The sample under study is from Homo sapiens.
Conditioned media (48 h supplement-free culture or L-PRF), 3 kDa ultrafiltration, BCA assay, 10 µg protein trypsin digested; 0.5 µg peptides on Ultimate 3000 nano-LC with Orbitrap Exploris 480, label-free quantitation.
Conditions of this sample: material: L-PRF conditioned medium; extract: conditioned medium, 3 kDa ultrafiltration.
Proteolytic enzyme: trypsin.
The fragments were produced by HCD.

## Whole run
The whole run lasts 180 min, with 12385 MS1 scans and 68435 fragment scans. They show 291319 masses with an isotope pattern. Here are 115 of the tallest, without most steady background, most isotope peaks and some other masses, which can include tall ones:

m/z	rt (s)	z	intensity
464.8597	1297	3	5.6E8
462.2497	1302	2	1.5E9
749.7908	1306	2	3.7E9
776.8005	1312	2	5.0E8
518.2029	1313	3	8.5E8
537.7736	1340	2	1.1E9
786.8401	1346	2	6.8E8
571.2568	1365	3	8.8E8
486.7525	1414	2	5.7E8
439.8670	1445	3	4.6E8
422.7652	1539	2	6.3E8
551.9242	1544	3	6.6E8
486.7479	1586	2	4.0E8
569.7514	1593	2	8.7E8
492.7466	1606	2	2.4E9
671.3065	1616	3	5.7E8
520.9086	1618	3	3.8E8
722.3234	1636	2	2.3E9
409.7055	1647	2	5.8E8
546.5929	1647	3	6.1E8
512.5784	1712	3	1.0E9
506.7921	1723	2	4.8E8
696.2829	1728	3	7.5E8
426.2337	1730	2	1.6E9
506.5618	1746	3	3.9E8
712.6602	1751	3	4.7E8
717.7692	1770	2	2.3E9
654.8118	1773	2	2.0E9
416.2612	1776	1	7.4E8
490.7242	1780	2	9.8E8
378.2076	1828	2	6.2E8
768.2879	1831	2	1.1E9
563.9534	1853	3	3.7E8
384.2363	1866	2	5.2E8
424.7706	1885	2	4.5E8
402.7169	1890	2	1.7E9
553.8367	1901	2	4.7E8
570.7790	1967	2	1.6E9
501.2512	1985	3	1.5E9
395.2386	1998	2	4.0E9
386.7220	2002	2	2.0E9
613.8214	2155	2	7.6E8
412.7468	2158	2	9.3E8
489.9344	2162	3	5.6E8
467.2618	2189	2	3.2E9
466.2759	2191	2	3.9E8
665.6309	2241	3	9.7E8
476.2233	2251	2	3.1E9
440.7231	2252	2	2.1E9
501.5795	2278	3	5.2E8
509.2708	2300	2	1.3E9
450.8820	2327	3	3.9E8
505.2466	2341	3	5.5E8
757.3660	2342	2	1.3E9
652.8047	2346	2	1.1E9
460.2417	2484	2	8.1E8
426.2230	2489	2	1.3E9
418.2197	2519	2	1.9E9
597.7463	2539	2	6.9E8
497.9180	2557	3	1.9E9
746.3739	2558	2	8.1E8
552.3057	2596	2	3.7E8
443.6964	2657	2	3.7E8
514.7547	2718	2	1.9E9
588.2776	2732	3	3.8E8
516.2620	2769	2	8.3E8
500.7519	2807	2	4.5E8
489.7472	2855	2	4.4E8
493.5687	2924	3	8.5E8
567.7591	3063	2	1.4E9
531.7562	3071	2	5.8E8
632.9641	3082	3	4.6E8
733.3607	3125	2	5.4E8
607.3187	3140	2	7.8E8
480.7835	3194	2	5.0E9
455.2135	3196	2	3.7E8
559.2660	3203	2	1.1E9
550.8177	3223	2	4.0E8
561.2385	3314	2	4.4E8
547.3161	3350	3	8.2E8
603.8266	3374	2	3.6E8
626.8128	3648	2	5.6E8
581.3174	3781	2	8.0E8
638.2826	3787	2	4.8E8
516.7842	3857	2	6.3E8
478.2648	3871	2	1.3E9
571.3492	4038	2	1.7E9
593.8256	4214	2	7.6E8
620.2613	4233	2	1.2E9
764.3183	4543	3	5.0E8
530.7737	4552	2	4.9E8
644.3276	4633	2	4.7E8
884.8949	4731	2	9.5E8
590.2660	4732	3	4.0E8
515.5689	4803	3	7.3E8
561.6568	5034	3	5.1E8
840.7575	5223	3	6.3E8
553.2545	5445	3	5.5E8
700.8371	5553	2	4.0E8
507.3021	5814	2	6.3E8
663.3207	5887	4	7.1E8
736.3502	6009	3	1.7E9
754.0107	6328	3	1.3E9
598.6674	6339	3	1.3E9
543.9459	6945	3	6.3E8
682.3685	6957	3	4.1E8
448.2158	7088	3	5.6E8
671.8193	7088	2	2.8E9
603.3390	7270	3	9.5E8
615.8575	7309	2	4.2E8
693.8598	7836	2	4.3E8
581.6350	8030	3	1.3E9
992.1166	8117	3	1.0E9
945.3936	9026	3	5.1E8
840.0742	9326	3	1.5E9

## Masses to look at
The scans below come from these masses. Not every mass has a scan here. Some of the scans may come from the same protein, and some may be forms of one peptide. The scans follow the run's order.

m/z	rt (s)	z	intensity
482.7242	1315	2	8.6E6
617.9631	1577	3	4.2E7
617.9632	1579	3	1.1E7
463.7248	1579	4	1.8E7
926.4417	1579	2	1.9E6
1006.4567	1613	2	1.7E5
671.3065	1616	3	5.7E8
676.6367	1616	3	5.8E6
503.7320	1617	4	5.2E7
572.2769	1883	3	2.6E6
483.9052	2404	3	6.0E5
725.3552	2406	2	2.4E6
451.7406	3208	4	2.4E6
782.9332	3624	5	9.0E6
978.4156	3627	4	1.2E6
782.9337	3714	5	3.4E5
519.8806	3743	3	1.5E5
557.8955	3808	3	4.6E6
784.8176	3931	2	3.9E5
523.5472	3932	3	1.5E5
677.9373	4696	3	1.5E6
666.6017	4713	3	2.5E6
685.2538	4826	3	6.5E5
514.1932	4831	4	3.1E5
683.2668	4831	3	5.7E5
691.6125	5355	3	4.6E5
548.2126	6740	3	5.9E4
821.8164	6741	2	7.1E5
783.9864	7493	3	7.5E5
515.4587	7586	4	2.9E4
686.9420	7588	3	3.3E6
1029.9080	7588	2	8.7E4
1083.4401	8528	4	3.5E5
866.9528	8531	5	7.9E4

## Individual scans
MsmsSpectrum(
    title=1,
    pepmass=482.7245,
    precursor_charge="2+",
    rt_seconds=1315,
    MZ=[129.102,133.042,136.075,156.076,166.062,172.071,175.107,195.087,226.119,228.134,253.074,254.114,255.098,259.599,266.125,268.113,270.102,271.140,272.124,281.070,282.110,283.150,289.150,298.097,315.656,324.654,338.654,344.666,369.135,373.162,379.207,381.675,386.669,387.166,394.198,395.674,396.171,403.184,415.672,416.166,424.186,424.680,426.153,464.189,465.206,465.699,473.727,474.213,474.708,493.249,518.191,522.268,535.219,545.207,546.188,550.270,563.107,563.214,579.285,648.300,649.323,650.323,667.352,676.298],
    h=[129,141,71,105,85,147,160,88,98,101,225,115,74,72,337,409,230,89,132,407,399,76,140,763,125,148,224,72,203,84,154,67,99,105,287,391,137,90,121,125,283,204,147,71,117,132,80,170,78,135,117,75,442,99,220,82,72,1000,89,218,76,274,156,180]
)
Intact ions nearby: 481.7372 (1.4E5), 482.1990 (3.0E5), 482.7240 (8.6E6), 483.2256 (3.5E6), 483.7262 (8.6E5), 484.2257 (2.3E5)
Proposed peptide: C(cam)HAGHLNGV
ID confidence: high
Fragment assignments: 563.214 is b5; 298.097 is b2; 535.219 is a5; 282.110 is b5++; 395.674 is b7++; 266.125 is internal HAG; 394.198 is y8-NH3++; 424.186 is b8++; 650.323 is y7-NH3; 270.102 is a2; 338.654 is b6++; 648.300 is a6; 369.135 is b3; 676.298 is b6; 474.213 is precursor-NH3++; 175.107 is y2; 667.352 is y7; 379.207 is internal AGHL; 172.071 is internal NG; 426.153 is b4; 133.042 is a1; 289.150 is y3; 272.124 is y3-NH3; 415.672 is b8-NH3++; 228.134 is internal LN; 386.669 is b7-H2O++; 545.207 is b5-H2O; 403.184 is internal HAGH; 579.285 is y6-NH3; 271.140 is y3-H2O; 195.087 is internal GH; 522.268 is y5-NH3

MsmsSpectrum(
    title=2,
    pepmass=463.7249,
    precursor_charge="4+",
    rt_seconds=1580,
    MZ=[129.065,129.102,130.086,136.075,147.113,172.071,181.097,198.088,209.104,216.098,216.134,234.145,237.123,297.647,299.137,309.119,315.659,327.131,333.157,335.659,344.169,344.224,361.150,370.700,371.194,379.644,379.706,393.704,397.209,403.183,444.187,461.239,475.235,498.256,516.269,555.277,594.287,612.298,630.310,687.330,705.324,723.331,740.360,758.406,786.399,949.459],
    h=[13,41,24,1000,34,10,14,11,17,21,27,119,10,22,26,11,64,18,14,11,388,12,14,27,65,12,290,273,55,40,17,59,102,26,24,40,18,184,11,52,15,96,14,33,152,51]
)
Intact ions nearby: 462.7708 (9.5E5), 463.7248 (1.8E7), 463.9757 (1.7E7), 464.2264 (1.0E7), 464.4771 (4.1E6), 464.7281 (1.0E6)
Proposed peptide: HAGHLNGVYYQGGTYSK
ID confidence: high
Fragment assignments: 136.075 is imm. Y; 344.169 is b7++; 393.704 is b8++; 612.298 is y6; 786.399 is b8; 234.145 is y2; 475.235 is b9++; 723.331 is y7-NH3; 315.659 is b6++; 397.209 is y3; 687.330 is b7; 949.459 is b9; 129.102 is y1-H2O; 403.183 is b4; 555.277 is y5; 147.113 is y1; 758.406 is a8; 216.134 is y2-H2O; 498.256 is y4; 299.137 is internal YY-CO; 130.086 is y1-NH3; 516.269 is b5; 297.647 is y6-H2O++; 216.098 is internal GGT; 594.287 is y6-H2O; 327.131 is internal YY; 209.104 is b2; 740.360 is y7; 129.065 is internal AG; 630.310 is b6; 335.659 is b7-NH3++; 198.088 is internal GGT-H2O; 172.071 is internal NG

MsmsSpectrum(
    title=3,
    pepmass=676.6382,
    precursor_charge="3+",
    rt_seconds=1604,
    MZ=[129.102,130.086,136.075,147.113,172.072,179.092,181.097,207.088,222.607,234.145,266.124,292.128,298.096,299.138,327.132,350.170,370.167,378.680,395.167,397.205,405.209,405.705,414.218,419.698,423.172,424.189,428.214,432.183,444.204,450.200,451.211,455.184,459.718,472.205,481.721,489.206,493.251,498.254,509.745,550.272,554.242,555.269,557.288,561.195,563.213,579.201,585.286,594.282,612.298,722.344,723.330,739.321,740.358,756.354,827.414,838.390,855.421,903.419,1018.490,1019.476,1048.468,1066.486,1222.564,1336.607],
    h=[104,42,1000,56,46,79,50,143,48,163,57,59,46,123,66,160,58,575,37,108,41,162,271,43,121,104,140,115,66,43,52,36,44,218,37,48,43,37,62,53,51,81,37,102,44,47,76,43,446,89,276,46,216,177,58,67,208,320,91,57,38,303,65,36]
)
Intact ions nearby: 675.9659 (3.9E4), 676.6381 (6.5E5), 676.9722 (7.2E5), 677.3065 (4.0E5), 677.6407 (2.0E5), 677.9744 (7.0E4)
Compared with scan 2, this peptide measures about 176.02 Da heavier. The peaks in common include scan 2's y1, y2, y3, y4, y5, y6 and y7. Moved by the same mass, divided by the ion's charge: that scan's b4 to 579.201 (b5 here), b7++ to 432.183 (b8++ here), b8++ to 481.721 (b9++ here).
Proposed peptide: C(cam)HAGH(ox)LNGVYYQGGTYSK
ID confidence: medium
Fragment assignments: 136.075 is imm. Y; 612.298 is y6; 903.419 is y8; 1066.486 is y9; 723.330 is y7-NH3; 740.358 is y7; 234.145 is y2; 299.138 is internal YY-CO; 423.172 is b8-H2O++; 432.183 is b8++; 397.205 is y3; 129.102 is y1-H2O; 561.195 is b5-H2O; 722.344 is y7-H2O; 555.269 is y5; 327.132 is internal YY; 1222.564 is y11; 292.128 is internal YQ; 266.124 is internal HAG; 147.113 is y1; 554.242 is b10-H2O++; 579.201 is b5; 172.072 is internal NG; 298.096 is b2; 594.282 is y6-H2O; 130.086 is y1-NH3; 1048.468 is y9-H2O; 481.721 is b9++; 498.254 is y4; 1336.607 is y12

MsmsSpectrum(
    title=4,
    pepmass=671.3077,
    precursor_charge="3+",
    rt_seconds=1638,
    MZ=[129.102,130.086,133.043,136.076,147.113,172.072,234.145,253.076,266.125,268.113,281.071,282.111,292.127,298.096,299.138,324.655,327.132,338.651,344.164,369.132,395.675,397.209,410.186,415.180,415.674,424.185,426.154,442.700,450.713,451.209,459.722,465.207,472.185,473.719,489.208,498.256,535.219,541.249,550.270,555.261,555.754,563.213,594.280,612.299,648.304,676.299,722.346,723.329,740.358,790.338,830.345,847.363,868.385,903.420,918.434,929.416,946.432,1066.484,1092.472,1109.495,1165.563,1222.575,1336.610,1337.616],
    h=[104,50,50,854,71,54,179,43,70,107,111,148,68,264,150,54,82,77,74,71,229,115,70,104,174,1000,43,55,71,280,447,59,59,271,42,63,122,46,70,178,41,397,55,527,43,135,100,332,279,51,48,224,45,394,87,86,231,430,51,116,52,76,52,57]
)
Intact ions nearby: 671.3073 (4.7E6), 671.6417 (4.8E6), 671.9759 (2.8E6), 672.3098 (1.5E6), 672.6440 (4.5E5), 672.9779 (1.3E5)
Compared with scan 2, this peptide measures about 160.03 Da heavier. The peaks in common include that scan's y1, y2, y3, y4, y6 and y7. Shifted by that mass, divided by the ion's charge: scan 2's b2 to 369.132 (b3 here), b4 to 563.213 (b5 here), b5 to 676.299 (b6 here), b6 to 790.338 (b7 here), b6++ to 395.675 (b7++ here).
Proposed peptide: C(cam)HAGHLNGVYYQGGTYSK
ID confidence: high
Fragment assignments: 424.185 is b8++; 136.076 is imm. Y; 612.299 is y6; 1066.484 is y9; 563.213 is b5; 903.420 is y8; 723.329 is y7-NH3; 740.358 is y7; 473.719 is b9++; 298.096 is b2; 946.432 is b9; 395.675 is b7++; 847.363 is b8; 234.145 is y2; 415.674 is b8-NH3++; 299.138 is internal YY-CO; 282.111 is b5++; 676.299 is b6; 535.219 is a5; 1109.495 is b10; 397.209 is y3; 129.102 is y1-H2O; 415.180 is b8-H2O++; 722.346 is y7-H2O; 918.434 is a9; 327.132 is internal YY; 338.651 is b6++; 1222.575 is y11; 147.113 is y1; 369.132 is b3; 266.125 is internal HAG; 292.127 is internal YQ; 498.256 is y4; 465.207 is b9-NH3++; 1337.616 is y12 isotope; 172.072 is internal NG; 1336.610 is y12; 1165.563 is y10; 790.338 is b7; 1092.472 is b10-NH3; 133.043 is a1; 130.086 is y1-NH3; 648.304 is a6; 426.154 is b4

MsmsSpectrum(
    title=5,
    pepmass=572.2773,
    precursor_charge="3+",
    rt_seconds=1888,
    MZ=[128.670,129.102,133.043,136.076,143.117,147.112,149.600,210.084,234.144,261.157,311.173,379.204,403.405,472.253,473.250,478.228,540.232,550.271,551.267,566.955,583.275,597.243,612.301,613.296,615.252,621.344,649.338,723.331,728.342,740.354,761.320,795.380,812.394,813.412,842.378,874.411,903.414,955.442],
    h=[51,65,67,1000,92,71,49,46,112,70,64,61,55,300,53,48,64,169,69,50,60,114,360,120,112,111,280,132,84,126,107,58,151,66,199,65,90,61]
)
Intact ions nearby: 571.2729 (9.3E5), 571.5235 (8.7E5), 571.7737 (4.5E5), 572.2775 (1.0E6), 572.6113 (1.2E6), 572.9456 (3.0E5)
Against scan 2, this peptide measures about 137.06 Da lighter. Shared peaks include that scan's y1, y2, y6 and y7. Shifted by that mass: scan 2's b5 to 379.204 (b4 here), b7 to 550.271 (b6 here), b8 to 649.338 (b7 here), b9 to 812.394 (b8 here).
Proposed peptide: AGHLNGVYYQGGTYSK
ID confidence: high
Fragment assignments: 136.076 is imm. Y; 612.301 is y6; 649.338 is b7; 550.271 is b6; 812.394 is b8; 723.331 is y7-NH3; 740.354 is y7; 234.144 is y2; 621.344 is a7; 903.414 is y8; 147.112 is y1; 129.102 is y1-H2O; 379.204 is b4; 583.275 is y10++; 795.380 is b8-NH3

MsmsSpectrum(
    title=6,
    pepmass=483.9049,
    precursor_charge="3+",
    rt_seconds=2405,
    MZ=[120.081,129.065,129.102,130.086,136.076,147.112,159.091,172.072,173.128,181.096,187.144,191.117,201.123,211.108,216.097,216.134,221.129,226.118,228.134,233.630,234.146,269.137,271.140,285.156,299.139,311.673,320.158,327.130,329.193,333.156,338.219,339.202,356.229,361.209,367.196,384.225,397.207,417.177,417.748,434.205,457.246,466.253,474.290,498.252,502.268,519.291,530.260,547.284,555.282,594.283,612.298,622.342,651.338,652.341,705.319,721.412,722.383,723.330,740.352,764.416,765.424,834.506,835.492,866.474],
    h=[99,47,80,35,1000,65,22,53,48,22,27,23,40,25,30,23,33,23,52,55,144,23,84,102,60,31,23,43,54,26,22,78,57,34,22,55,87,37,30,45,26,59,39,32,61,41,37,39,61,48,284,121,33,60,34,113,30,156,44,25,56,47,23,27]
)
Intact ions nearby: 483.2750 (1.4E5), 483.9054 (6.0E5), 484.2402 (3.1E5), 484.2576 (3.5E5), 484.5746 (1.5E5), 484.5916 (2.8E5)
Relative to scan 5, this peptide measures about 265.12 Da lighter. The peaks in common include scan 5's y1, y2, y6 and y7. Shifted by that mass: scan 5's b6 to 285.156 (b3 here), b7 to 384.225 (b4 here), b8 to 547.284 (b5 here).
Proposed peptide: LNGVYYQGGTYSK
ID confidence: high
Fragment assignments: 136.076 is imm. Y; 612.298 is y6; 723.330 is y7-NH3; 234.146 is y2; 285.156 is b3; 397.207 is y3; 271.140 is internal NGV; 129.102 is y1-H2O; 147.112 is y1; 555.282 is y5; 356.229 is a4; 384.225 is b4; 172.072 is internal NG; 228.134 is b2; 594.283 is y6-H2O; 434.205 is internal NGVY; 740.352 is y7; 519.291 is a5; 547.284 is b5; 530.260 is b5-NH3; 130.086 is y1-NH3; 498.252 is y4; 216.097 is internal GGT; 211.108 is b2-NH3; 216.134 is y2-H2O; 320.158 is internal GVY; 269.137 is y5-H2O++; 367.196 is b4-NH3

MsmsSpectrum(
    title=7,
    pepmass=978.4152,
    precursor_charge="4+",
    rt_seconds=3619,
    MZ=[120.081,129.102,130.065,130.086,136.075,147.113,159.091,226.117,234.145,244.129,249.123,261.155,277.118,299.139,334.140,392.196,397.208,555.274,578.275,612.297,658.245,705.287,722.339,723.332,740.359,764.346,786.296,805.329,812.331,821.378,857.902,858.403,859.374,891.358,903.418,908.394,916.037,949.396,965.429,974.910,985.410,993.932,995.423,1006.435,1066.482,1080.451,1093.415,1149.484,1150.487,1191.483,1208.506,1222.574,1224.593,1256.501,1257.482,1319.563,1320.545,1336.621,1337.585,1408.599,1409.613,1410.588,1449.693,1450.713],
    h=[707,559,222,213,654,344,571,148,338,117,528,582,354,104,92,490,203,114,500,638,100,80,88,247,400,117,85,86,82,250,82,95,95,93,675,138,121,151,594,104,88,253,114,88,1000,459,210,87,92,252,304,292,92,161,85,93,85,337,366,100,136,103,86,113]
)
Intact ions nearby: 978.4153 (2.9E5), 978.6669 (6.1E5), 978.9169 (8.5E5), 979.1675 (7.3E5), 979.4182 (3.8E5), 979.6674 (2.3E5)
Compared with scan 4, the neutral mass is about 1898.73 Da heavier. Recurring here: scan 4's y2, y3, y6, y7, y8, y9, y11 and y12.
Proposed peptide: FEGNCAEQDGSGWWM(ox)NKCHAGHLNGVYYQGGTYSK
ID confidence: low
Could also be: FEGNCAEQDGSGW(ox)WMNKCHAGHLNGVYYQGGTYSK (very low); FEGNCAEQDGSGWW(ox)MNKCHAGHLNGVYYQGGTYSK (very low)
These differ only in where the modification sits.
Fragment assignments, taking the likeliest candidate: 1066.482 is y9; 120.081 is imm. F; 903.418 is y8; 136.075 is imm. Y; 612.297 is y6; 159.091 is imm. W; 129.102 is y1-H2O; 249.123 is a2; 740.359 is y7; 277.118 is b2; 147.113 is y1; 234.145 is y2; 1336.621 is y12; 1222.574 is y11; 723.332 is y7-NH3; 130.086 is y1-NH3; 397.208 is y3; 916.037 is b25+++; 555.274 is y5; 858.403 is y16++ isotope; 334.140 is b3; 722.339 is y7-H2O; 1449.693 is y13; 857.902 is y16++

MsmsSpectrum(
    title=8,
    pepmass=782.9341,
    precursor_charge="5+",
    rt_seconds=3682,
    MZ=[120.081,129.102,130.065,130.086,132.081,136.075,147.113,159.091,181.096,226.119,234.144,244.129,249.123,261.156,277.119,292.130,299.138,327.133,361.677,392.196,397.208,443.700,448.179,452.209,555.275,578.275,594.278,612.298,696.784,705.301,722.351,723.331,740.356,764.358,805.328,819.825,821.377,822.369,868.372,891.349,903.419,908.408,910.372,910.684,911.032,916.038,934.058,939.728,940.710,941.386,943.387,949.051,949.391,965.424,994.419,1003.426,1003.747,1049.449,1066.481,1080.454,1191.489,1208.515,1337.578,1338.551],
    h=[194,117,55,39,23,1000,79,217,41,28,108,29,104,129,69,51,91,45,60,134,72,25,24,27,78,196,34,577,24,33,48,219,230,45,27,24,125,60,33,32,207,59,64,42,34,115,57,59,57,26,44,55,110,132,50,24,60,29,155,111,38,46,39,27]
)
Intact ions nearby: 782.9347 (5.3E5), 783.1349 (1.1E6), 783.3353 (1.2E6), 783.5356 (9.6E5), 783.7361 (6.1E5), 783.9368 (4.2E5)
Compared with scan 4, the neutral mass is about 1898.73 Da heavier. Recurring here: that scan's y1, y2, y3, y6, y7, y8 and y9.
Proposed peptide: FEGNCAEQDGSGWWM(ox)NKCHAGHLNGVYYQGGTYSK
ID confidence: low
Could also be: FEGNCAEQDGSGW(ox)WMNKCHAGHLNGVYYQGGTYSK (very low); FEGNCAEQDGSGWW(ox)MNKCHAGHLNGVYYQGGTYSK (very low)
These differ only in where the modification sits.
Fragment assignments, taking the likeliest candidate: 136.075 is imm. Y; 612.298 is y6; 740.356 is y7; 723.331 is y7-NH3; 159.091 is imm. W; 903.419 is y8; 120.081 is imm. F; 1066.481 is y9; 129.102 is y1-H2O; 916.038 is b25+++; 949.391 is b26+++ isotope; 234.144 is y2; 249.123 is a2; 299.138 is internal YY-CO; 147.113 is y1; 555.275 is y5; 397.208 is y3; 277.119 is b2; 361.677 is y7-H2O++; 949.051 is b26+++; 292.130 is internal YQ; 722.351 is y7-H2O; 327.133 is internal YY; 130.086 is y1-NH3; 1049.449 is y9-NH3; 452.209 is y8++; 443.700 is y8-NH3++; 448.179 is b4

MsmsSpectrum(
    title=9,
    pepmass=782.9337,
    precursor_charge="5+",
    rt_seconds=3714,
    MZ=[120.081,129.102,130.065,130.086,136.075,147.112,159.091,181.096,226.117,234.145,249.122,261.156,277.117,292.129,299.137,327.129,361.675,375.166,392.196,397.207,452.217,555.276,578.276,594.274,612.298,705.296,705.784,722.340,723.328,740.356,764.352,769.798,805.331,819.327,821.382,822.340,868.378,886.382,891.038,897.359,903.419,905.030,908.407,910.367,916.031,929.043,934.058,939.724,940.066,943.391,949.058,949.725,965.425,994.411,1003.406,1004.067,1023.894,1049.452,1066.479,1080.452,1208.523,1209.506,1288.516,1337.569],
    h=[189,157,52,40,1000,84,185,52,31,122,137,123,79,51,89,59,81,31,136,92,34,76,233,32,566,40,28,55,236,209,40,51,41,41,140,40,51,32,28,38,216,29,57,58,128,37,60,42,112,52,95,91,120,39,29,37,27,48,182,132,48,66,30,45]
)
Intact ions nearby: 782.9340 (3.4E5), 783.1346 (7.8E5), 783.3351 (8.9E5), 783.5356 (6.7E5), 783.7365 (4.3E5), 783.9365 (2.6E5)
Relative to scan 4, the neutral mass is about 1898.73 Da heavier. The peaks in common include that scan's y1, y2, y3, y6, y7, y8 and y9.
Proposed peptide: FEGNCAEQDGSGWWM(ox)NKCHAGHLNGVYYQGGTYSK
ID confidence: low
Could also be: FEGNCAEQDGSGW(ox)WMNKCHAGHLNGVYYQGGTYSK (very low); FEGNCAEQDGSGWW(ox)MNKCHAGHLNGVYYQGGTYSK (very low)
These differ only in where the modification sits.
Fragment assignments, taking the likeliest candidate: 136.075 is imm. Y; 612.298 is y6; 723.328 is y7-NH3; 903.419 is y8; 740.356 is y7; 120.081 is imm. F; 159.091 is imm. W; 1066.479 is y9; 129.102 is y1-H2O; 249.122 is a2; 916.031 is b25+++; 234.145 is y2; 949.058 is b26+++; 397.207 is y3; 147.112 is y1; 361.675 is y7-H2O++; 277.117 is b2; 555.276 is y5; 722.340 is y7-H2O; 292.129 is internal YQ; 1049.452 is y9-NH3; 130.086 is y1-NH3; 452.217 is y8++; 886.382 is y8-NH3; 1003.406 is b27+++

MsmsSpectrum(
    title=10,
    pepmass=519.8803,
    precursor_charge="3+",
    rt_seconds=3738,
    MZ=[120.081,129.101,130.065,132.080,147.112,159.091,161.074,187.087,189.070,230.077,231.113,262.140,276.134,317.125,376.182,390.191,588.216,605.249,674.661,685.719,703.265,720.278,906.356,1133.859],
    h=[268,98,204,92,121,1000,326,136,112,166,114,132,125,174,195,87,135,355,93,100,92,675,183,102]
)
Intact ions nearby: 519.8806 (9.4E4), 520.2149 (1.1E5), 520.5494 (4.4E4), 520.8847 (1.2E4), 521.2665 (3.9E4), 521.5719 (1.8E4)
Proposed peptide: GMQFSTWDNDNDK
ID confidence: high
Fragment assignments: 159.091 is imm. W; 720.278 is y6; 605.249 is y5; 161.074 is a2; 120.081 is imm. F; 376.182 is y3; 906.356 is y7; 317.125 is b3; 230.077 is internal DN; 588.216 is y5-NH3; 262.140 is y2; 276.134 is internal QF; 147.112 is y1; 189.070 is b2; 129.101 is y1-H2O; 703.265 is y6-NH3

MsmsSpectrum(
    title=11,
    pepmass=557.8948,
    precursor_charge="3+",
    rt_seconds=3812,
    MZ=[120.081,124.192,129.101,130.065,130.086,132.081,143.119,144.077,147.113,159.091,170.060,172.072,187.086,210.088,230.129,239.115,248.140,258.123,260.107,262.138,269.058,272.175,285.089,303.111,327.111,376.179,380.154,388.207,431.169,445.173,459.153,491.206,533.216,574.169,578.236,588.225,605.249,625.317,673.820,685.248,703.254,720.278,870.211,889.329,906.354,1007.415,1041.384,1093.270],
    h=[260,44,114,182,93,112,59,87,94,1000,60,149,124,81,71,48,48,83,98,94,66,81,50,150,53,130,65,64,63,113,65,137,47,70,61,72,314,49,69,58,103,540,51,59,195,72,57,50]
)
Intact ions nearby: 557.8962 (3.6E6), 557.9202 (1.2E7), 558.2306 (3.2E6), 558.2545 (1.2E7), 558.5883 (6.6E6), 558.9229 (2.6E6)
Compared with scan 10, this peptide measures about 114.04 Da heavier. Recurring here: scan 10's y1, y2, y3, y5, y6 and y7. Moved by the same mass: that scan's b2 to 303.111 (b3 here), b3 to 431.169 (b4 here).
Proposed peptide: NGMQFSTWDNDNDK
ID confidence: high
Fragment assignments: 159.091 is imm. W; 720.278 is y6; 605.249 is y5; 120.081 is imm. F; 906.354 is y7; 303.111 is b3; 172.072 is b2; 491.206 is y4; 376.179 is y3; 129.101 is y1-H2O; 445.173 is y7-NH3++; 703.254 is y6-NH3; 260.107 is internal MQ; 262.138 is y2; 147.113 is y1; 130.086 is y1-NH3; 144.077 is a2; 1007.415 is y8; 588.225 is y5-NH3; 431.169 is b4; 578.236 is b5; 889.329 is y7-NH3

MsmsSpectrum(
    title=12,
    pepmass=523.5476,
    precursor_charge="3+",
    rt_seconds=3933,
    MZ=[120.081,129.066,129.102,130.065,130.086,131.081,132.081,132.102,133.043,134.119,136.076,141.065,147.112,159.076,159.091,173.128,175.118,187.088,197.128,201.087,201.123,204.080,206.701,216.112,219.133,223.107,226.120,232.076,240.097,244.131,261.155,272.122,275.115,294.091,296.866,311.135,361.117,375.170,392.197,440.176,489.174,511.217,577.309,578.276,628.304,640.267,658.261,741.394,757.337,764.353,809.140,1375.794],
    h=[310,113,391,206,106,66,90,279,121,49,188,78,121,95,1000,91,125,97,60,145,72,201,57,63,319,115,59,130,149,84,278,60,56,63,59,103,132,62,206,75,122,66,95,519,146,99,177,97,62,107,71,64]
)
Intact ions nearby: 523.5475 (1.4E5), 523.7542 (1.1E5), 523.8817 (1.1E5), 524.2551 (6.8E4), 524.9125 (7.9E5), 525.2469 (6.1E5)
Proposed peptide: C(cam)AEQDGSGWWMNK
ID confidence: high
Fragment assignments: 159.091 is imm. W; 578.276 is y4; 129.102 is y1-H2O; 261.155 is y2; 392.197 is y3; 204.080 is a2; 201.087 is internal AE; 361.117 is b3; 232.076 is b2; 489.174 is b4; 133.043 is a1; 147.112 is y1; 764.353 is y5; 130.086 is y1-NH3; 244.131 is y2-NH3; 131.081 is y2++; 375.170 is y3-NH3

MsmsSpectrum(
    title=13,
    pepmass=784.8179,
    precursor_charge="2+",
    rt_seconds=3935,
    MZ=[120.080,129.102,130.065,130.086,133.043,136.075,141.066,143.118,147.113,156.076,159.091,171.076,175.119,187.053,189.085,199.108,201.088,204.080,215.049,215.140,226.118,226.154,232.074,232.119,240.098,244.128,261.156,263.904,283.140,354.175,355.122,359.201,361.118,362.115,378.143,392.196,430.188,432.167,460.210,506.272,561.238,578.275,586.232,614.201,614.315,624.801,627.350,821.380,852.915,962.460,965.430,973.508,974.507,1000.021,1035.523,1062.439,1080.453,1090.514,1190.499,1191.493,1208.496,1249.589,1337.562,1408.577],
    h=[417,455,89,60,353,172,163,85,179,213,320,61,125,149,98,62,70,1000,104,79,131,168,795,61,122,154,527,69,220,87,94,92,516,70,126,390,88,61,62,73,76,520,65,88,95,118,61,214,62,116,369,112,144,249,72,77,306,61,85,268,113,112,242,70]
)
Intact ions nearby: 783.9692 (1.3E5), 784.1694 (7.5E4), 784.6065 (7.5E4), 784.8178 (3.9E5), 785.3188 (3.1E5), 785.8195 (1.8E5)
The same neutral mass as scan 12, at another charge and at about the same time. Shared peaks include that scan's b2, b3, y1, y2, y3 and y4.
Proposed peptide: C(cam)AEQDGSGWWMNK
ID confidence: high
Fragment assignments: 204.080 is a2; 232.074 is b2; 261.156 is y2; 578.275 is y4; 361.118 is b3; 129.102 is y1-H2O; 392.196 is y3; 965.430 is y8; 133.043 is a1; 159.091 is imm. W; 1080.453 is y9; 1191.493 is y10-NH3; 1337.562 is y11; 821.380 is y6; 147.113 is y1; 244.128 is y2-NH3; 430.188 is internal GWW; 1190.499 is y10-H2O; 1062.439 is y9-H2O; 201.088 is internal AE; 432.167 is internal WMN; 130.086 is y1-NH3

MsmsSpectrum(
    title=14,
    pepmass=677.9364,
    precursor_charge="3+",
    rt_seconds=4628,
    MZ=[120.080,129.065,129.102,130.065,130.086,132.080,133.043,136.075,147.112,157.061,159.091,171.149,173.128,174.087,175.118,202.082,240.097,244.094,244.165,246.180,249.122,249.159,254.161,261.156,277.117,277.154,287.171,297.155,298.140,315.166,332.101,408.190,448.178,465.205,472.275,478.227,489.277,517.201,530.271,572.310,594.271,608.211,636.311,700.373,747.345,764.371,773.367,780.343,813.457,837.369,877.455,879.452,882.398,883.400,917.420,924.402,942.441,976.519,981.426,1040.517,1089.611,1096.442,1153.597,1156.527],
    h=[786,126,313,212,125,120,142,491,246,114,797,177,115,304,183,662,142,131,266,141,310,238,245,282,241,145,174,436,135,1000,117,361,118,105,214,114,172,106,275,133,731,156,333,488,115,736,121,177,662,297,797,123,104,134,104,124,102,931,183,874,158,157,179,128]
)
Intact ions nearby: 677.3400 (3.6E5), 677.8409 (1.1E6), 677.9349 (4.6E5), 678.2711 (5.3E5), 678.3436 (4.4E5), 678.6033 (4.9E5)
Proposed peptide: FEGNC(cam)AEQDGSGWWM(ox)NK
ID confidence: high
Fragment assignments: 159.091 is imm. W; 120.080 is imm. F; 594.271 is y4; 202.082 is internal GSG; 408.190 is y3; 129.102 is y1-H2O; 249.122 is a2; 837.369 is y6; 261.156 is y2; 530.271 is y4-CH4SO; 147.112 is y1; 277.117 is b2; 981.426 is y8; 780.343 is y5; 1096.442 is y9; 608.211 is b5; 133.043 is imm. C(cam); 130.086 is y1-NH3; 924.402 is y7; 773.367 is y6-CH4SO; 448.178 is b4; 332.101 is internal GNC(cam); 917.420 is y8-CH4SO

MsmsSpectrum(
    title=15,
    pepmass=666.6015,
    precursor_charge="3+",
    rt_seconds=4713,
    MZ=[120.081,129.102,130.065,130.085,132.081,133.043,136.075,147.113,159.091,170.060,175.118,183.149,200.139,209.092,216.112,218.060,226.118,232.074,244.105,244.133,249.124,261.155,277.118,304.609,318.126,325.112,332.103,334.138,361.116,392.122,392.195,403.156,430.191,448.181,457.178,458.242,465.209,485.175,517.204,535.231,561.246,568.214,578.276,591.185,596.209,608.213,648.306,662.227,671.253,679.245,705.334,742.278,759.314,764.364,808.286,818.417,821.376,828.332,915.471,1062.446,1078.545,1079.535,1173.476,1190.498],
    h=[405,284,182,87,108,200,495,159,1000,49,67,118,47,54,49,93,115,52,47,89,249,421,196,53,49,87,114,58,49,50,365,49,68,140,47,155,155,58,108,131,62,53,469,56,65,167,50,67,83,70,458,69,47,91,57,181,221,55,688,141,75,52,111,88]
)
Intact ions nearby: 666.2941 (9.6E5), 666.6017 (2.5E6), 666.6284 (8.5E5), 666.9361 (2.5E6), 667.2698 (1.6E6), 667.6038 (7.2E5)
Proposed peptide: FEGNC(cam)AEQD(-h2o)GSGWWMNK
ID confidence: low
Could also be: FEGNC(cam)AEQDGS(-h2o)GWWMNK (low)
These differ only in where the modification sits.
Fragment assignments, taking the likeliest candidate: 159.091 is imm. W; 578.276 is y4; 261.155 is y2; 120.081 is imm. F; 392.195 is y3; 129.102 is y1-H2O; 249.124 is a2; 821.376 is y6; 133.043 is imm. C(cam); 277.118 is b2; 608.213 is b5; 147.113 is y1; 1062.446 is y9; 448.181 is b4; 332.103 is internal GNC(cam); 1173.476 is y10-NH3; 1190.498 is y10; 130.085 is y1-NH3; 679.245 is b6; 662.227 is b6-NH3; 561.246 is y4-NH3; 334.138 is b3; 808.286 is b7; 591.185 is b5-NH3; 232.074 is internal C(cam)A; 216.112 is internal GW-CO; 318.126 is internal WM; 361.116 is internal C(cam)AE; 244.105 is internal GW

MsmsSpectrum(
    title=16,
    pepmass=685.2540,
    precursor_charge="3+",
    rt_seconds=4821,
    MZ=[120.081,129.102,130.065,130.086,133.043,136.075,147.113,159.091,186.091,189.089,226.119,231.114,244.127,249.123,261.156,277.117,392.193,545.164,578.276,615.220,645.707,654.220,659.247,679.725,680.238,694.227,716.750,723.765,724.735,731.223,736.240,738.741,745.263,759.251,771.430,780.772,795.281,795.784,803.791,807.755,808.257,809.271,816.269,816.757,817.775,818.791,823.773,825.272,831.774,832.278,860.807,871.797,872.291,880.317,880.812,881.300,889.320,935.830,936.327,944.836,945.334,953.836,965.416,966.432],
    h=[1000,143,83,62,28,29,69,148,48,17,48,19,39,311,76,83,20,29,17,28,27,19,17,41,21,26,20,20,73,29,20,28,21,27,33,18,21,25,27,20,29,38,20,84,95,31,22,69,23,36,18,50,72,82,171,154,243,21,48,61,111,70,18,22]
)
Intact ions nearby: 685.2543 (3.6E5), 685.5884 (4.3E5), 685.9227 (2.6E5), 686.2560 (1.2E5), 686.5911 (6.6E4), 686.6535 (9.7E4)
Against scan 14, this peptide measures about 21.95 Da heavier. The peaks in common include that scan's b2, y1 and y2.
Proposed peptide: FEGNC(cam)AEQDGSGWWMNK, carrying a calcium ion in place of two protons (+37.947 Da) at an undetermined site
ID confidence: fairly high
Fragment assignments: 120.081 is imm. F; 249.123 is a2; 889.320 is y15++; 880.812 is y15-NH3++; 159.091 is imm. W; 129.102 is y1-H2O; 945.334 is y16-NH3++; 277.117 is b2; 880.317 is y15-H2O++; 261.156 is y2; 953.836 is y16++; 147.113 is y1; 130.086 is y1-NH3; 944.836 is y16-H2O++; 244.127 is y2-NH3; 133.043 is imm. C(cam); 803.791 is y13++; 795.784 is y13-NH3++ isotope; 795.281 is y13-NH3++; 392.193 is y3; 723.765 is y12++; 965.416 is y8; 860.807 is y14++; 578.276 is y4

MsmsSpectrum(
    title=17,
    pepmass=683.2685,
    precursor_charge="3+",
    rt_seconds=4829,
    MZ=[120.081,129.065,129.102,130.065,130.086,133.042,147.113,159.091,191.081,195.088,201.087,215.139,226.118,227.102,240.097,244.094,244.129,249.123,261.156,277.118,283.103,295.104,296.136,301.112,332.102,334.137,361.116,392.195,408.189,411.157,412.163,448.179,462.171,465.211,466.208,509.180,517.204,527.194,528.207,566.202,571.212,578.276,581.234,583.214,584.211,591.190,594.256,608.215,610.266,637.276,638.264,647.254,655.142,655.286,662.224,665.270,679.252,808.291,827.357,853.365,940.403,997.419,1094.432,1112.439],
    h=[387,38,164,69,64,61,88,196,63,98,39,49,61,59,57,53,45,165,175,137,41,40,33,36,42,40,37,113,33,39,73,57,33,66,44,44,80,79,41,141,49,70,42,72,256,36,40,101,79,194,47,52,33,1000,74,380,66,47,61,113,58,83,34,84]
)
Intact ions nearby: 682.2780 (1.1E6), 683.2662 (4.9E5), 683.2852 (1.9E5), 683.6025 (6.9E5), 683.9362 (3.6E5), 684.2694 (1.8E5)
Proposed peptide: FEGNC(cam)AEQDGSGWW(diox)MNK
ID confidence: low
Could also be: FEGNC(cam)AEQDGSGW(diox)WMNK (low)
These differ only in where the modification sits.
Fragment assignments, taking the likeliest candidate: 120.081 is imm. F; 159.091 is imm. W; 261.156 is y2; 249.123 is a2; 129.102 is y1-H2O; 277.118 is b2; 392.195 is y3; 853.365 is y6; 608.215 is b5; 147.113 is y1; 1112.439 is y9; 997.419 is y8; 610.266 is y4; 662.224 is b6-NH3; 679.252 is b6; 130.086 is y1-NH3; 133.042 is imm. C(cam); 940.403 is y7; 448.179 is b4; 808.291 is b7; 244.129 is y2-NH3; 332.102 is internal GNC(cam); 283.103 is internal EGN-H2O; 334.137 is b3; 361.116 is internal C(cam)AE; 301.112 is internal EGN; 591.190 is b5-NH3; 1094.432 is y9-H2O

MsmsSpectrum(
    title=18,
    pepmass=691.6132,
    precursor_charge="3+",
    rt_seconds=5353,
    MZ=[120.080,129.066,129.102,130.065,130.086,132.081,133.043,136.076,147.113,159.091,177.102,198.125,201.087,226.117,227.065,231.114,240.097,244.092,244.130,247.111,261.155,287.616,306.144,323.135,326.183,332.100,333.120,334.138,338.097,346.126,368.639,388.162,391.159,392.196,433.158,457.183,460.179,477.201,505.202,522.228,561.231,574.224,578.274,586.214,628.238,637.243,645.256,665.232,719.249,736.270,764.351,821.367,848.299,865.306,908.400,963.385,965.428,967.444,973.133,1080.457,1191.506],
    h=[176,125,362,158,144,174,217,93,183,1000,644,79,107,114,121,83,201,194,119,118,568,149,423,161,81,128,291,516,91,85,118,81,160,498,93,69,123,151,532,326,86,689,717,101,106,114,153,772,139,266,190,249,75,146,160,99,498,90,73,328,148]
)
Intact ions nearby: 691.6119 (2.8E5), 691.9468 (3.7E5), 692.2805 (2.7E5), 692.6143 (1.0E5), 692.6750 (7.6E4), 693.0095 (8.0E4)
Against scan 16, the neutral mass is about 19.08 Da heavier. The peaks in common include scan 16's y1, y2, y3, y4 and y8.
Proposed peptide: (cam)-FEGNC(cam)AEQDGSGWWMNK
ID confidence: fairly high
Fragment assignments: 159.091 is imm. W; 665.232 is b5; 578.274 is y4; 177.102 is a1; 261.155 is y2; 505.202 is b4; 334.138 is b2; 392.196 is y3; 965.428 is y8; 306.144 is a2; 129.102 is y1-H2O; 1080.457 is y9; 736.270 is b6; 821.367 is y6; 133.043 is imm. C(cam); 244.092 is internal QD; 764.351 is y5; 147.113 is y1; 120.080 is imm. F; 391.159 is b3; 908.400 is y7; 865.306 is b7; 130.086 is y1-NH3; 719.249 is b6-NH3; 332.100 is internal GNC(cam); 244.130 is y2-NH3; 201.087 is internal AE; 388.162 is internal GSGW

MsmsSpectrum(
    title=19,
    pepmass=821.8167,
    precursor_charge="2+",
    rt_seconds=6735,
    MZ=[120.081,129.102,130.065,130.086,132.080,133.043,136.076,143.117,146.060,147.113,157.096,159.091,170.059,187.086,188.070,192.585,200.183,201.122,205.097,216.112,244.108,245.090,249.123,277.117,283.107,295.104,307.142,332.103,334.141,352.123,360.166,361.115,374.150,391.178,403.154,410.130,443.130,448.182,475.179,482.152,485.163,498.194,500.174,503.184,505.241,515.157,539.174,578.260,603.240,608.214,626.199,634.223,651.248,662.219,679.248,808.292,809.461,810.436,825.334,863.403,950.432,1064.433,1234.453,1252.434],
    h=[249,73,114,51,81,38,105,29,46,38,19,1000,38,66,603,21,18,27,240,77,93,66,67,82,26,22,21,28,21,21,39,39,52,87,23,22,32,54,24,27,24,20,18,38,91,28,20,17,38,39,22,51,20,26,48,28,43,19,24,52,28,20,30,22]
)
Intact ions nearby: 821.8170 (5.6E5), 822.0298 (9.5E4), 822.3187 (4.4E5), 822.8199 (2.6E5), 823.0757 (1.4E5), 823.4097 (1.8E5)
Relative to scan 14, this peptide measures about 389.17 Da lighter. Recurring here: scan 14's b2, b4 and b5. Moved by the same mass: scan 14's y4 to 205.097 (y1 here), y5 to 391.178 (y2 here).
Proposed peptide: FEGNC(cam)AEQDGSGWW
ID confidence: high
Fragment assignments: 159.091 is imm. W; 120.081 is imm. F; 205.097 is y1; 244.108 is internal GW; 391.178 is y2; 277.117 is b2; 216.112 is internal GW-CO; 249.123 is a2; 187.086 is y1-H2O; 448.182 is b4; 679.248 is b6; 608.214 is b5; 361.115 is internal C(cam)AE; 133.043 is imm. C(cam); 1234.453 is b12-H2O; 332.103 is internal GNC(cam); 808.292 is b7; 662.219 is b6-NH3; 334.141 is b3

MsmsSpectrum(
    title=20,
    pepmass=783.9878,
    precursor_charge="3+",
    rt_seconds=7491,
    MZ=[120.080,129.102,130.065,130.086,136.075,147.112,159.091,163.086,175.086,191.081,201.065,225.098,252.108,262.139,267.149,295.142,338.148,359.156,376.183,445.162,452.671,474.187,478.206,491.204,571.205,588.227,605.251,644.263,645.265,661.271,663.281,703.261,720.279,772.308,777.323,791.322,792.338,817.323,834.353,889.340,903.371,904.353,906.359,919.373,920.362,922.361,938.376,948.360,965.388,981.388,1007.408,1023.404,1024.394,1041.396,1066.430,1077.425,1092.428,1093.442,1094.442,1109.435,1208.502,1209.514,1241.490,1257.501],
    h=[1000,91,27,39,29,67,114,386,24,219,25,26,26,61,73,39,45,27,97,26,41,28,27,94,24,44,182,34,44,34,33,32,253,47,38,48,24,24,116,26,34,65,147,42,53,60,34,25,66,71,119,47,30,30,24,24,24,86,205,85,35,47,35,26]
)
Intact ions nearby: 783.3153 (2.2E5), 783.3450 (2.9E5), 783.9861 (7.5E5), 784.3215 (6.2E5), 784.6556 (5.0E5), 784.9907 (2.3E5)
Relative to scan 11, this peptide measures about 678.28 Da heavier. Shared peaks include scan 11's y1, y2, y3, y4, y5, y6, y7 and y8. Moved by the same mass: scan 11's b3 to 981.388 (b8 here), b4 to 1109.435 (b9 here).
Proposed peptide: (carb)-FFTSHNGM(ox)QFSTWDNDNDK
ID confidence: fairly high
Fragment assignments: 120.080 is imm. F; 163.086 is a1; 720.279 is y6; 191.081 is b1; 1094.442 is y9; 605.251 is y5; 906.359 is y7; 1007.408 is y8; 834.353 is b7; 159.091 is imm. W; 376.183 is y3; 491.204 is y4; 129.102 is y1-H2O; 1109.435 is b9; 981.388 is b8; 147.112 is y1; 904.353 is y15-NH3++; 262.139 is y2; 338.148 is b2; 588.227 is y5-NH3; 130.086 is y1-NH3; 777.323 is b6; 1241.490 is y10; 663.281 is b5; 703.261 is y6-NH3; 474.187 is y4-NH3; 359.156 is y3-NH3; 252.108 is internal HN; 889.340 is y7-NH3; 225.098 is internal SH; 445.162 is y7-NH3++; 1077.425 is y9-NH3; 817.323 is b7-NH3; 1092.428 is b9-NH3

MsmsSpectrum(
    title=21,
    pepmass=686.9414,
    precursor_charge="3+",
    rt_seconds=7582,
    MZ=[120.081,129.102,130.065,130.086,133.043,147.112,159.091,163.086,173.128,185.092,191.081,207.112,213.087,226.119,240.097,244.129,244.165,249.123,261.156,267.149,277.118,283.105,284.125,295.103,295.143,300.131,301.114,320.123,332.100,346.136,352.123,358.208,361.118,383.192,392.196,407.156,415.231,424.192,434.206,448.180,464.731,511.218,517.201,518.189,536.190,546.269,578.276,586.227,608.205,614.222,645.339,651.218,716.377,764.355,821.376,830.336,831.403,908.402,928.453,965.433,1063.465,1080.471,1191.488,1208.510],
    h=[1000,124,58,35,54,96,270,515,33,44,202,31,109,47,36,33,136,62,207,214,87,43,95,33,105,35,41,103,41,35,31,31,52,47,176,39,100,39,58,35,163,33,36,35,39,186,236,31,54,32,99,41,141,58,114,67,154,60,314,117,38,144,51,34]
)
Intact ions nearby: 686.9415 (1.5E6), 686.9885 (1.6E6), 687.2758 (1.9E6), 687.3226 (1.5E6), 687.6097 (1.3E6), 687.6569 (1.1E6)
Relative to scan 18, the neutral mass is about 14.02 Da lighter. The peaks in common include scan 18's y1, y2, y3, y4, y5, y6, y7 and y8. Moved by the same mass: that scan's b2 to 320.123, b5 to 651.218.
Proposed peptide: (carb)-FEGNC(cam)AEQDGSGWWMNK
ID confidence: fairly high
Fragment assignments: 120.081 is imm. F; 163.086 is a1; 159.091 is imm. W; 578.276 is y4; 261.156 is y2; 191.081 is b1; 392.196 is y3; 129.102 is y1-H2O; 965.433 is y8; 821.376 is y6; 320.123 is b2; 147.112 is y1; 908.402 is y7; 764.355 is y5; 133.043 is imm. C(cam); 361.118 is internal C(cam)AE; 1191.488 is y10-NH3; 283.105 is internal EGN-H2O; 301.114 is internal EGN; 651.218 is b5; 332.100 is internal GNC(cam); 130.086 is y1-NH3; 1208.510 is y10; 244.129 is y2-NH3

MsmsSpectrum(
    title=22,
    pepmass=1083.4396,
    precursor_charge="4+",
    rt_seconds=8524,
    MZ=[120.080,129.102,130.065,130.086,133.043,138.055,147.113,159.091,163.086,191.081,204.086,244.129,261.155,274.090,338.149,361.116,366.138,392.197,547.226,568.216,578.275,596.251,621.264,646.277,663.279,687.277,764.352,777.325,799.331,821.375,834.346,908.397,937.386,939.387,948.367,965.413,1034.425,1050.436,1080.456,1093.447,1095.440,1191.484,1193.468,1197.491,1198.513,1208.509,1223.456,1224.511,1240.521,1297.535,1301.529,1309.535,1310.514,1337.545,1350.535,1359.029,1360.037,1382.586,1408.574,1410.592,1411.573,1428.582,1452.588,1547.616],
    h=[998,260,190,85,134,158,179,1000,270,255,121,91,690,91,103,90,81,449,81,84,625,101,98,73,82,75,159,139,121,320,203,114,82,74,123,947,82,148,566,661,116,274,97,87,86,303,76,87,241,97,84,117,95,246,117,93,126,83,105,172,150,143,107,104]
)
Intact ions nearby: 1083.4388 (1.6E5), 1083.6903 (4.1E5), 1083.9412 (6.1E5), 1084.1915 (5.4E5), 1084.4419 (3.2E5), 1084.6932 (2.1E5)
Against scan 21, this peptide measures about 2271.93 Da heavier. The peaks in common include scan 21's y1, y2, y3, y4, y5, y6, y7 and y10.
Proposed peptide: (carb)-FFTSHNGMQFSTWDNDNDKFEGNC(cam)AEQDGSGWWMNK
ID confidence: fairly high
Fragment assignments: 159.091 is imm. W; 120.080 is imm. F; 261.155 is y2; 1093.447 is b9; 578.275 is y4; 1080.456 is y9; 392.197 is y3; 821.375 is y6; 1208.509 is y10; 1191.484 is y10-NH3; 163.086 is a1; 129.102 is y1-H2O; 191.081 is b1; 1337.545 is y11; 1240.521 is b10; 834.346 is b7; 147.113 is y1; 1410.592 is b12-H2O; 764.352 is y5; 1411.573 is b12-NH3; 1428.582 is b12; 777.325 is b6; 133.043 is imm. C(cam); 948.367 is b8-NH3; 799.331 is b13-NH3++; 1350.535 is y23-NH3++; 1309.535 is b11-H2O; 908.397 is y7; 1408.574 is y12; 338.149 is b2; 596.251 is y10-NH3++; 1310.514 is b11-NH3; 1359.029 is y23++; 244.129 is y2-NH3; 361.116 is internal C(cam)AE; 130.086 is y1-NH3; 1301.529 is y22++; 663.279 is b5; 547.226 is b9++

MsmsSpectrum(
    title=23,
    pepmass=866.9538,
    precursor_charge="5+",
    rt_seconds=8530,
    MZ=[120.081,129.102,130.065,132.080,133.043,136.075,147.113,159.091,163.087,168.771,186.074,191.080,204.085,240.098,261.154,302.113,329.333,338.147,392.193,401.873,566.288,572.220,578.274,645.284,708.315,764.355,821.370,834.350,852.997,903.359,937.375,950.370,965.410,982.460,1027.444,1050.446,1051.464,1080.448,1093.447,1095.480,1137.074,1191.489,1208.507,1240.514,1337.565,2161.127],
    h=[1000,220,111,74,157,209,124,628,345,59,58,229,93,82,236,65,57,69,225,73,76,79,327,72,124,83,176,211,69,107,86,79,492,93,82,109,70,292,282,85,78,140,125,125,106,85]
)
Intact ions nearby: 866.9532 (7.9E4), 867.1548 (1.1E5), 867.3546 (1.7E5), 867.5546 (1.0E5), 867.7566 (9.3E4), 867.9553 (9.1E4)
Proposed peptide: (carb)-FFTSHNGMQFSTWDNDNDKFEGNC(cam)AEQDGSGWWMNK
ID confidence: low
Fragment assignments: 120.081 is imm. F; 159.091 is imm. W; 965.410 is y8; 163.087 is a1; 578.274 is y4; 1080.448 is y9; 1093.447 is b9; 261.154 is y2; 191.080 is b1; 392.193 is y3; 129.102 is y1-H2O; 834.350 is b7; 821.370 is y6; 133.043 is imm. C(cam); 1191.489 is y10-NH3; 1208.507 is y10; 1240.514 is b10; 147.113 is y1; 1337.565 is y11; 764.355 is y5; 645.284 is b5-H2O; 338.147 is b2; 302.113 is internal WD

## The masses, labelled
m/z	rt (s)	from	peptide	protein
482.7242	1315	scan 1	C(cam)HAGHLNGV	FGG
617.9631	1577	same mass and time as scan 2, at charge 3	HAGHLNGVYYQGGTYSK	FGG
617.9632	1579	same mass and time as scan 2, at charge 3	HAGHLNGVYYQGGTYSK	FGG
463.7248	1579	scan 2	HAGHLNGVYYQGGTYSK	FGG
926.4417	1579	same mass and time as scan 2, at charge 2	HAGHLNGVYYQGGTYSK	FGG
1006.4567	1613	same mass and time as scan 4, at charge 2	C(cam)HAGHLNGVYYQGGTYSK	FGG
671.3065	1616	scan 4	C(cam)HAGHLNGVYYQGGTYSK	FGG
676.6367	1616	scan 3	C(cam)HAGH(ox)LNGVYYQGGTYSK (uncertain)	FGG, if the peptide is right
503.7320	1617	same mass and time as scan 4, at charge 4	C(cam)HAGHLNGVYYQGGTYSK	FGG
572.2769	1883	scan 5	AGHLNGVYYQGGTYSK	FGG
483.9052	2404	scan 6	LNGVYYQGGTYSK	FGG
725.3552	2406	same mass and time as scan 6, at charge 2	LNGVYYQGGTYSK	FGG
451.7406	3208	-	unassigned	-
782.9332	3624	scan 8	FEGNCAEQDGSGWWM(ox)NKCHAGHLNGVYYQGGTYSK (uncertain)	FGG, if the peptide is right
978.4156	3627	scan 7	FEGNCAEQDGSGWWM(ox)NKCHAGHLNGVYYQGGTYSK (site uncertain)	FGG
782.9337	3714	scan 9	FEGNCAEQDGSGWWM(ox)NKCHAGHLNGVYYQGGTYSK (uncertain)	FGG, if the peptide is right
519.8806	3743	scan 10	GMQFSTWDNDNDK	FGG
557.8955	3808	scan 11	NGMQFSTWDNDNDK	FGG
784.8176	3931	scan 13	C(cam)AEQDGSGWWMNK	FGG
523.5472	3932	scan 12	C(cam)AEQDGSGWWMNK	FGG
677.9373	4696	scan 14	FEGNC(cam)AEQDGSGWWM(ox)NK	FGG
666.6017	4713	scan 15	FEGNC(cam)AEQD(-h2o)GSGWWMNK (site uncertain)	FGG
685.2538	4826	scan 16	FEGNC(cam)AEQDGSGWWMNK with a calcium ion in place of two protons (+37.947 Da); the site is not settled	FGG
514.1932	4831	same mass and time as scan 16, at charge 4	FEGNC(cam)AEQDGSGWWMNK and a calcium ion in place of two protons (+37.947 Da), position not fixed by the fragments	FGG
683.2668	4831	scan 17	FEGNC(cam)AEQDGSGWW(diox)MNK (site uncertain)	FGG
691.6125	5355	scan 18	(cam)-FEGNC(cam)AEQDGSGWWMNK	FGG
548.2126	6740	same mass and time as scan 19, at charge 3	FEGNC(cam)AEQDGSGWW	FGG
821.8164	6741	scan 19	FEGNC(cam)AEQDGSGWW	FGG
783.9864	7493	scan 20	(carb)-FFTSHNGM(ox)QFSTWDNDNDK	FGG
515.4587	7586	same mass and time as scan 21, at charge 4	(carb)-FEGNC(cam)AEQDGSGWWMNK	FGG
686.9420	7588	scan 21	(carb)-FEGNC(cam)AEQDGSGWWMNK	FGG
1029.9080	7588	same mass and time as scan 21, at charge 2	(carb)-FEGNC(cam)AEQDGSGWWMNK	FGG
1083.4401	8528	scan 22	(carb)-FFTSHNGMQFSTWDNDNDKFEGNC(cam)AEQDGSGWWMNK	FGG
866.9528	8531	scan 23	(carb)-FFTSHNGMQFSTWDNDNDKFEGNC(cam)AEQDGSGWWMNK (only a guess)	FGG, if the peptide is right

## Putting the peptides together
- Scans 1, 2, 4, 5, 6, 7, 10, 11, 12, 13, 14, 15, 16, 17, 18, 19, 20, 21 and 22: 13 peptides of Fibrinogen gamma chain (FGG, P02679). These scans cover residues 329-382 of its 453 residues. Scans 3, 8, 9 and 23 may belong here too.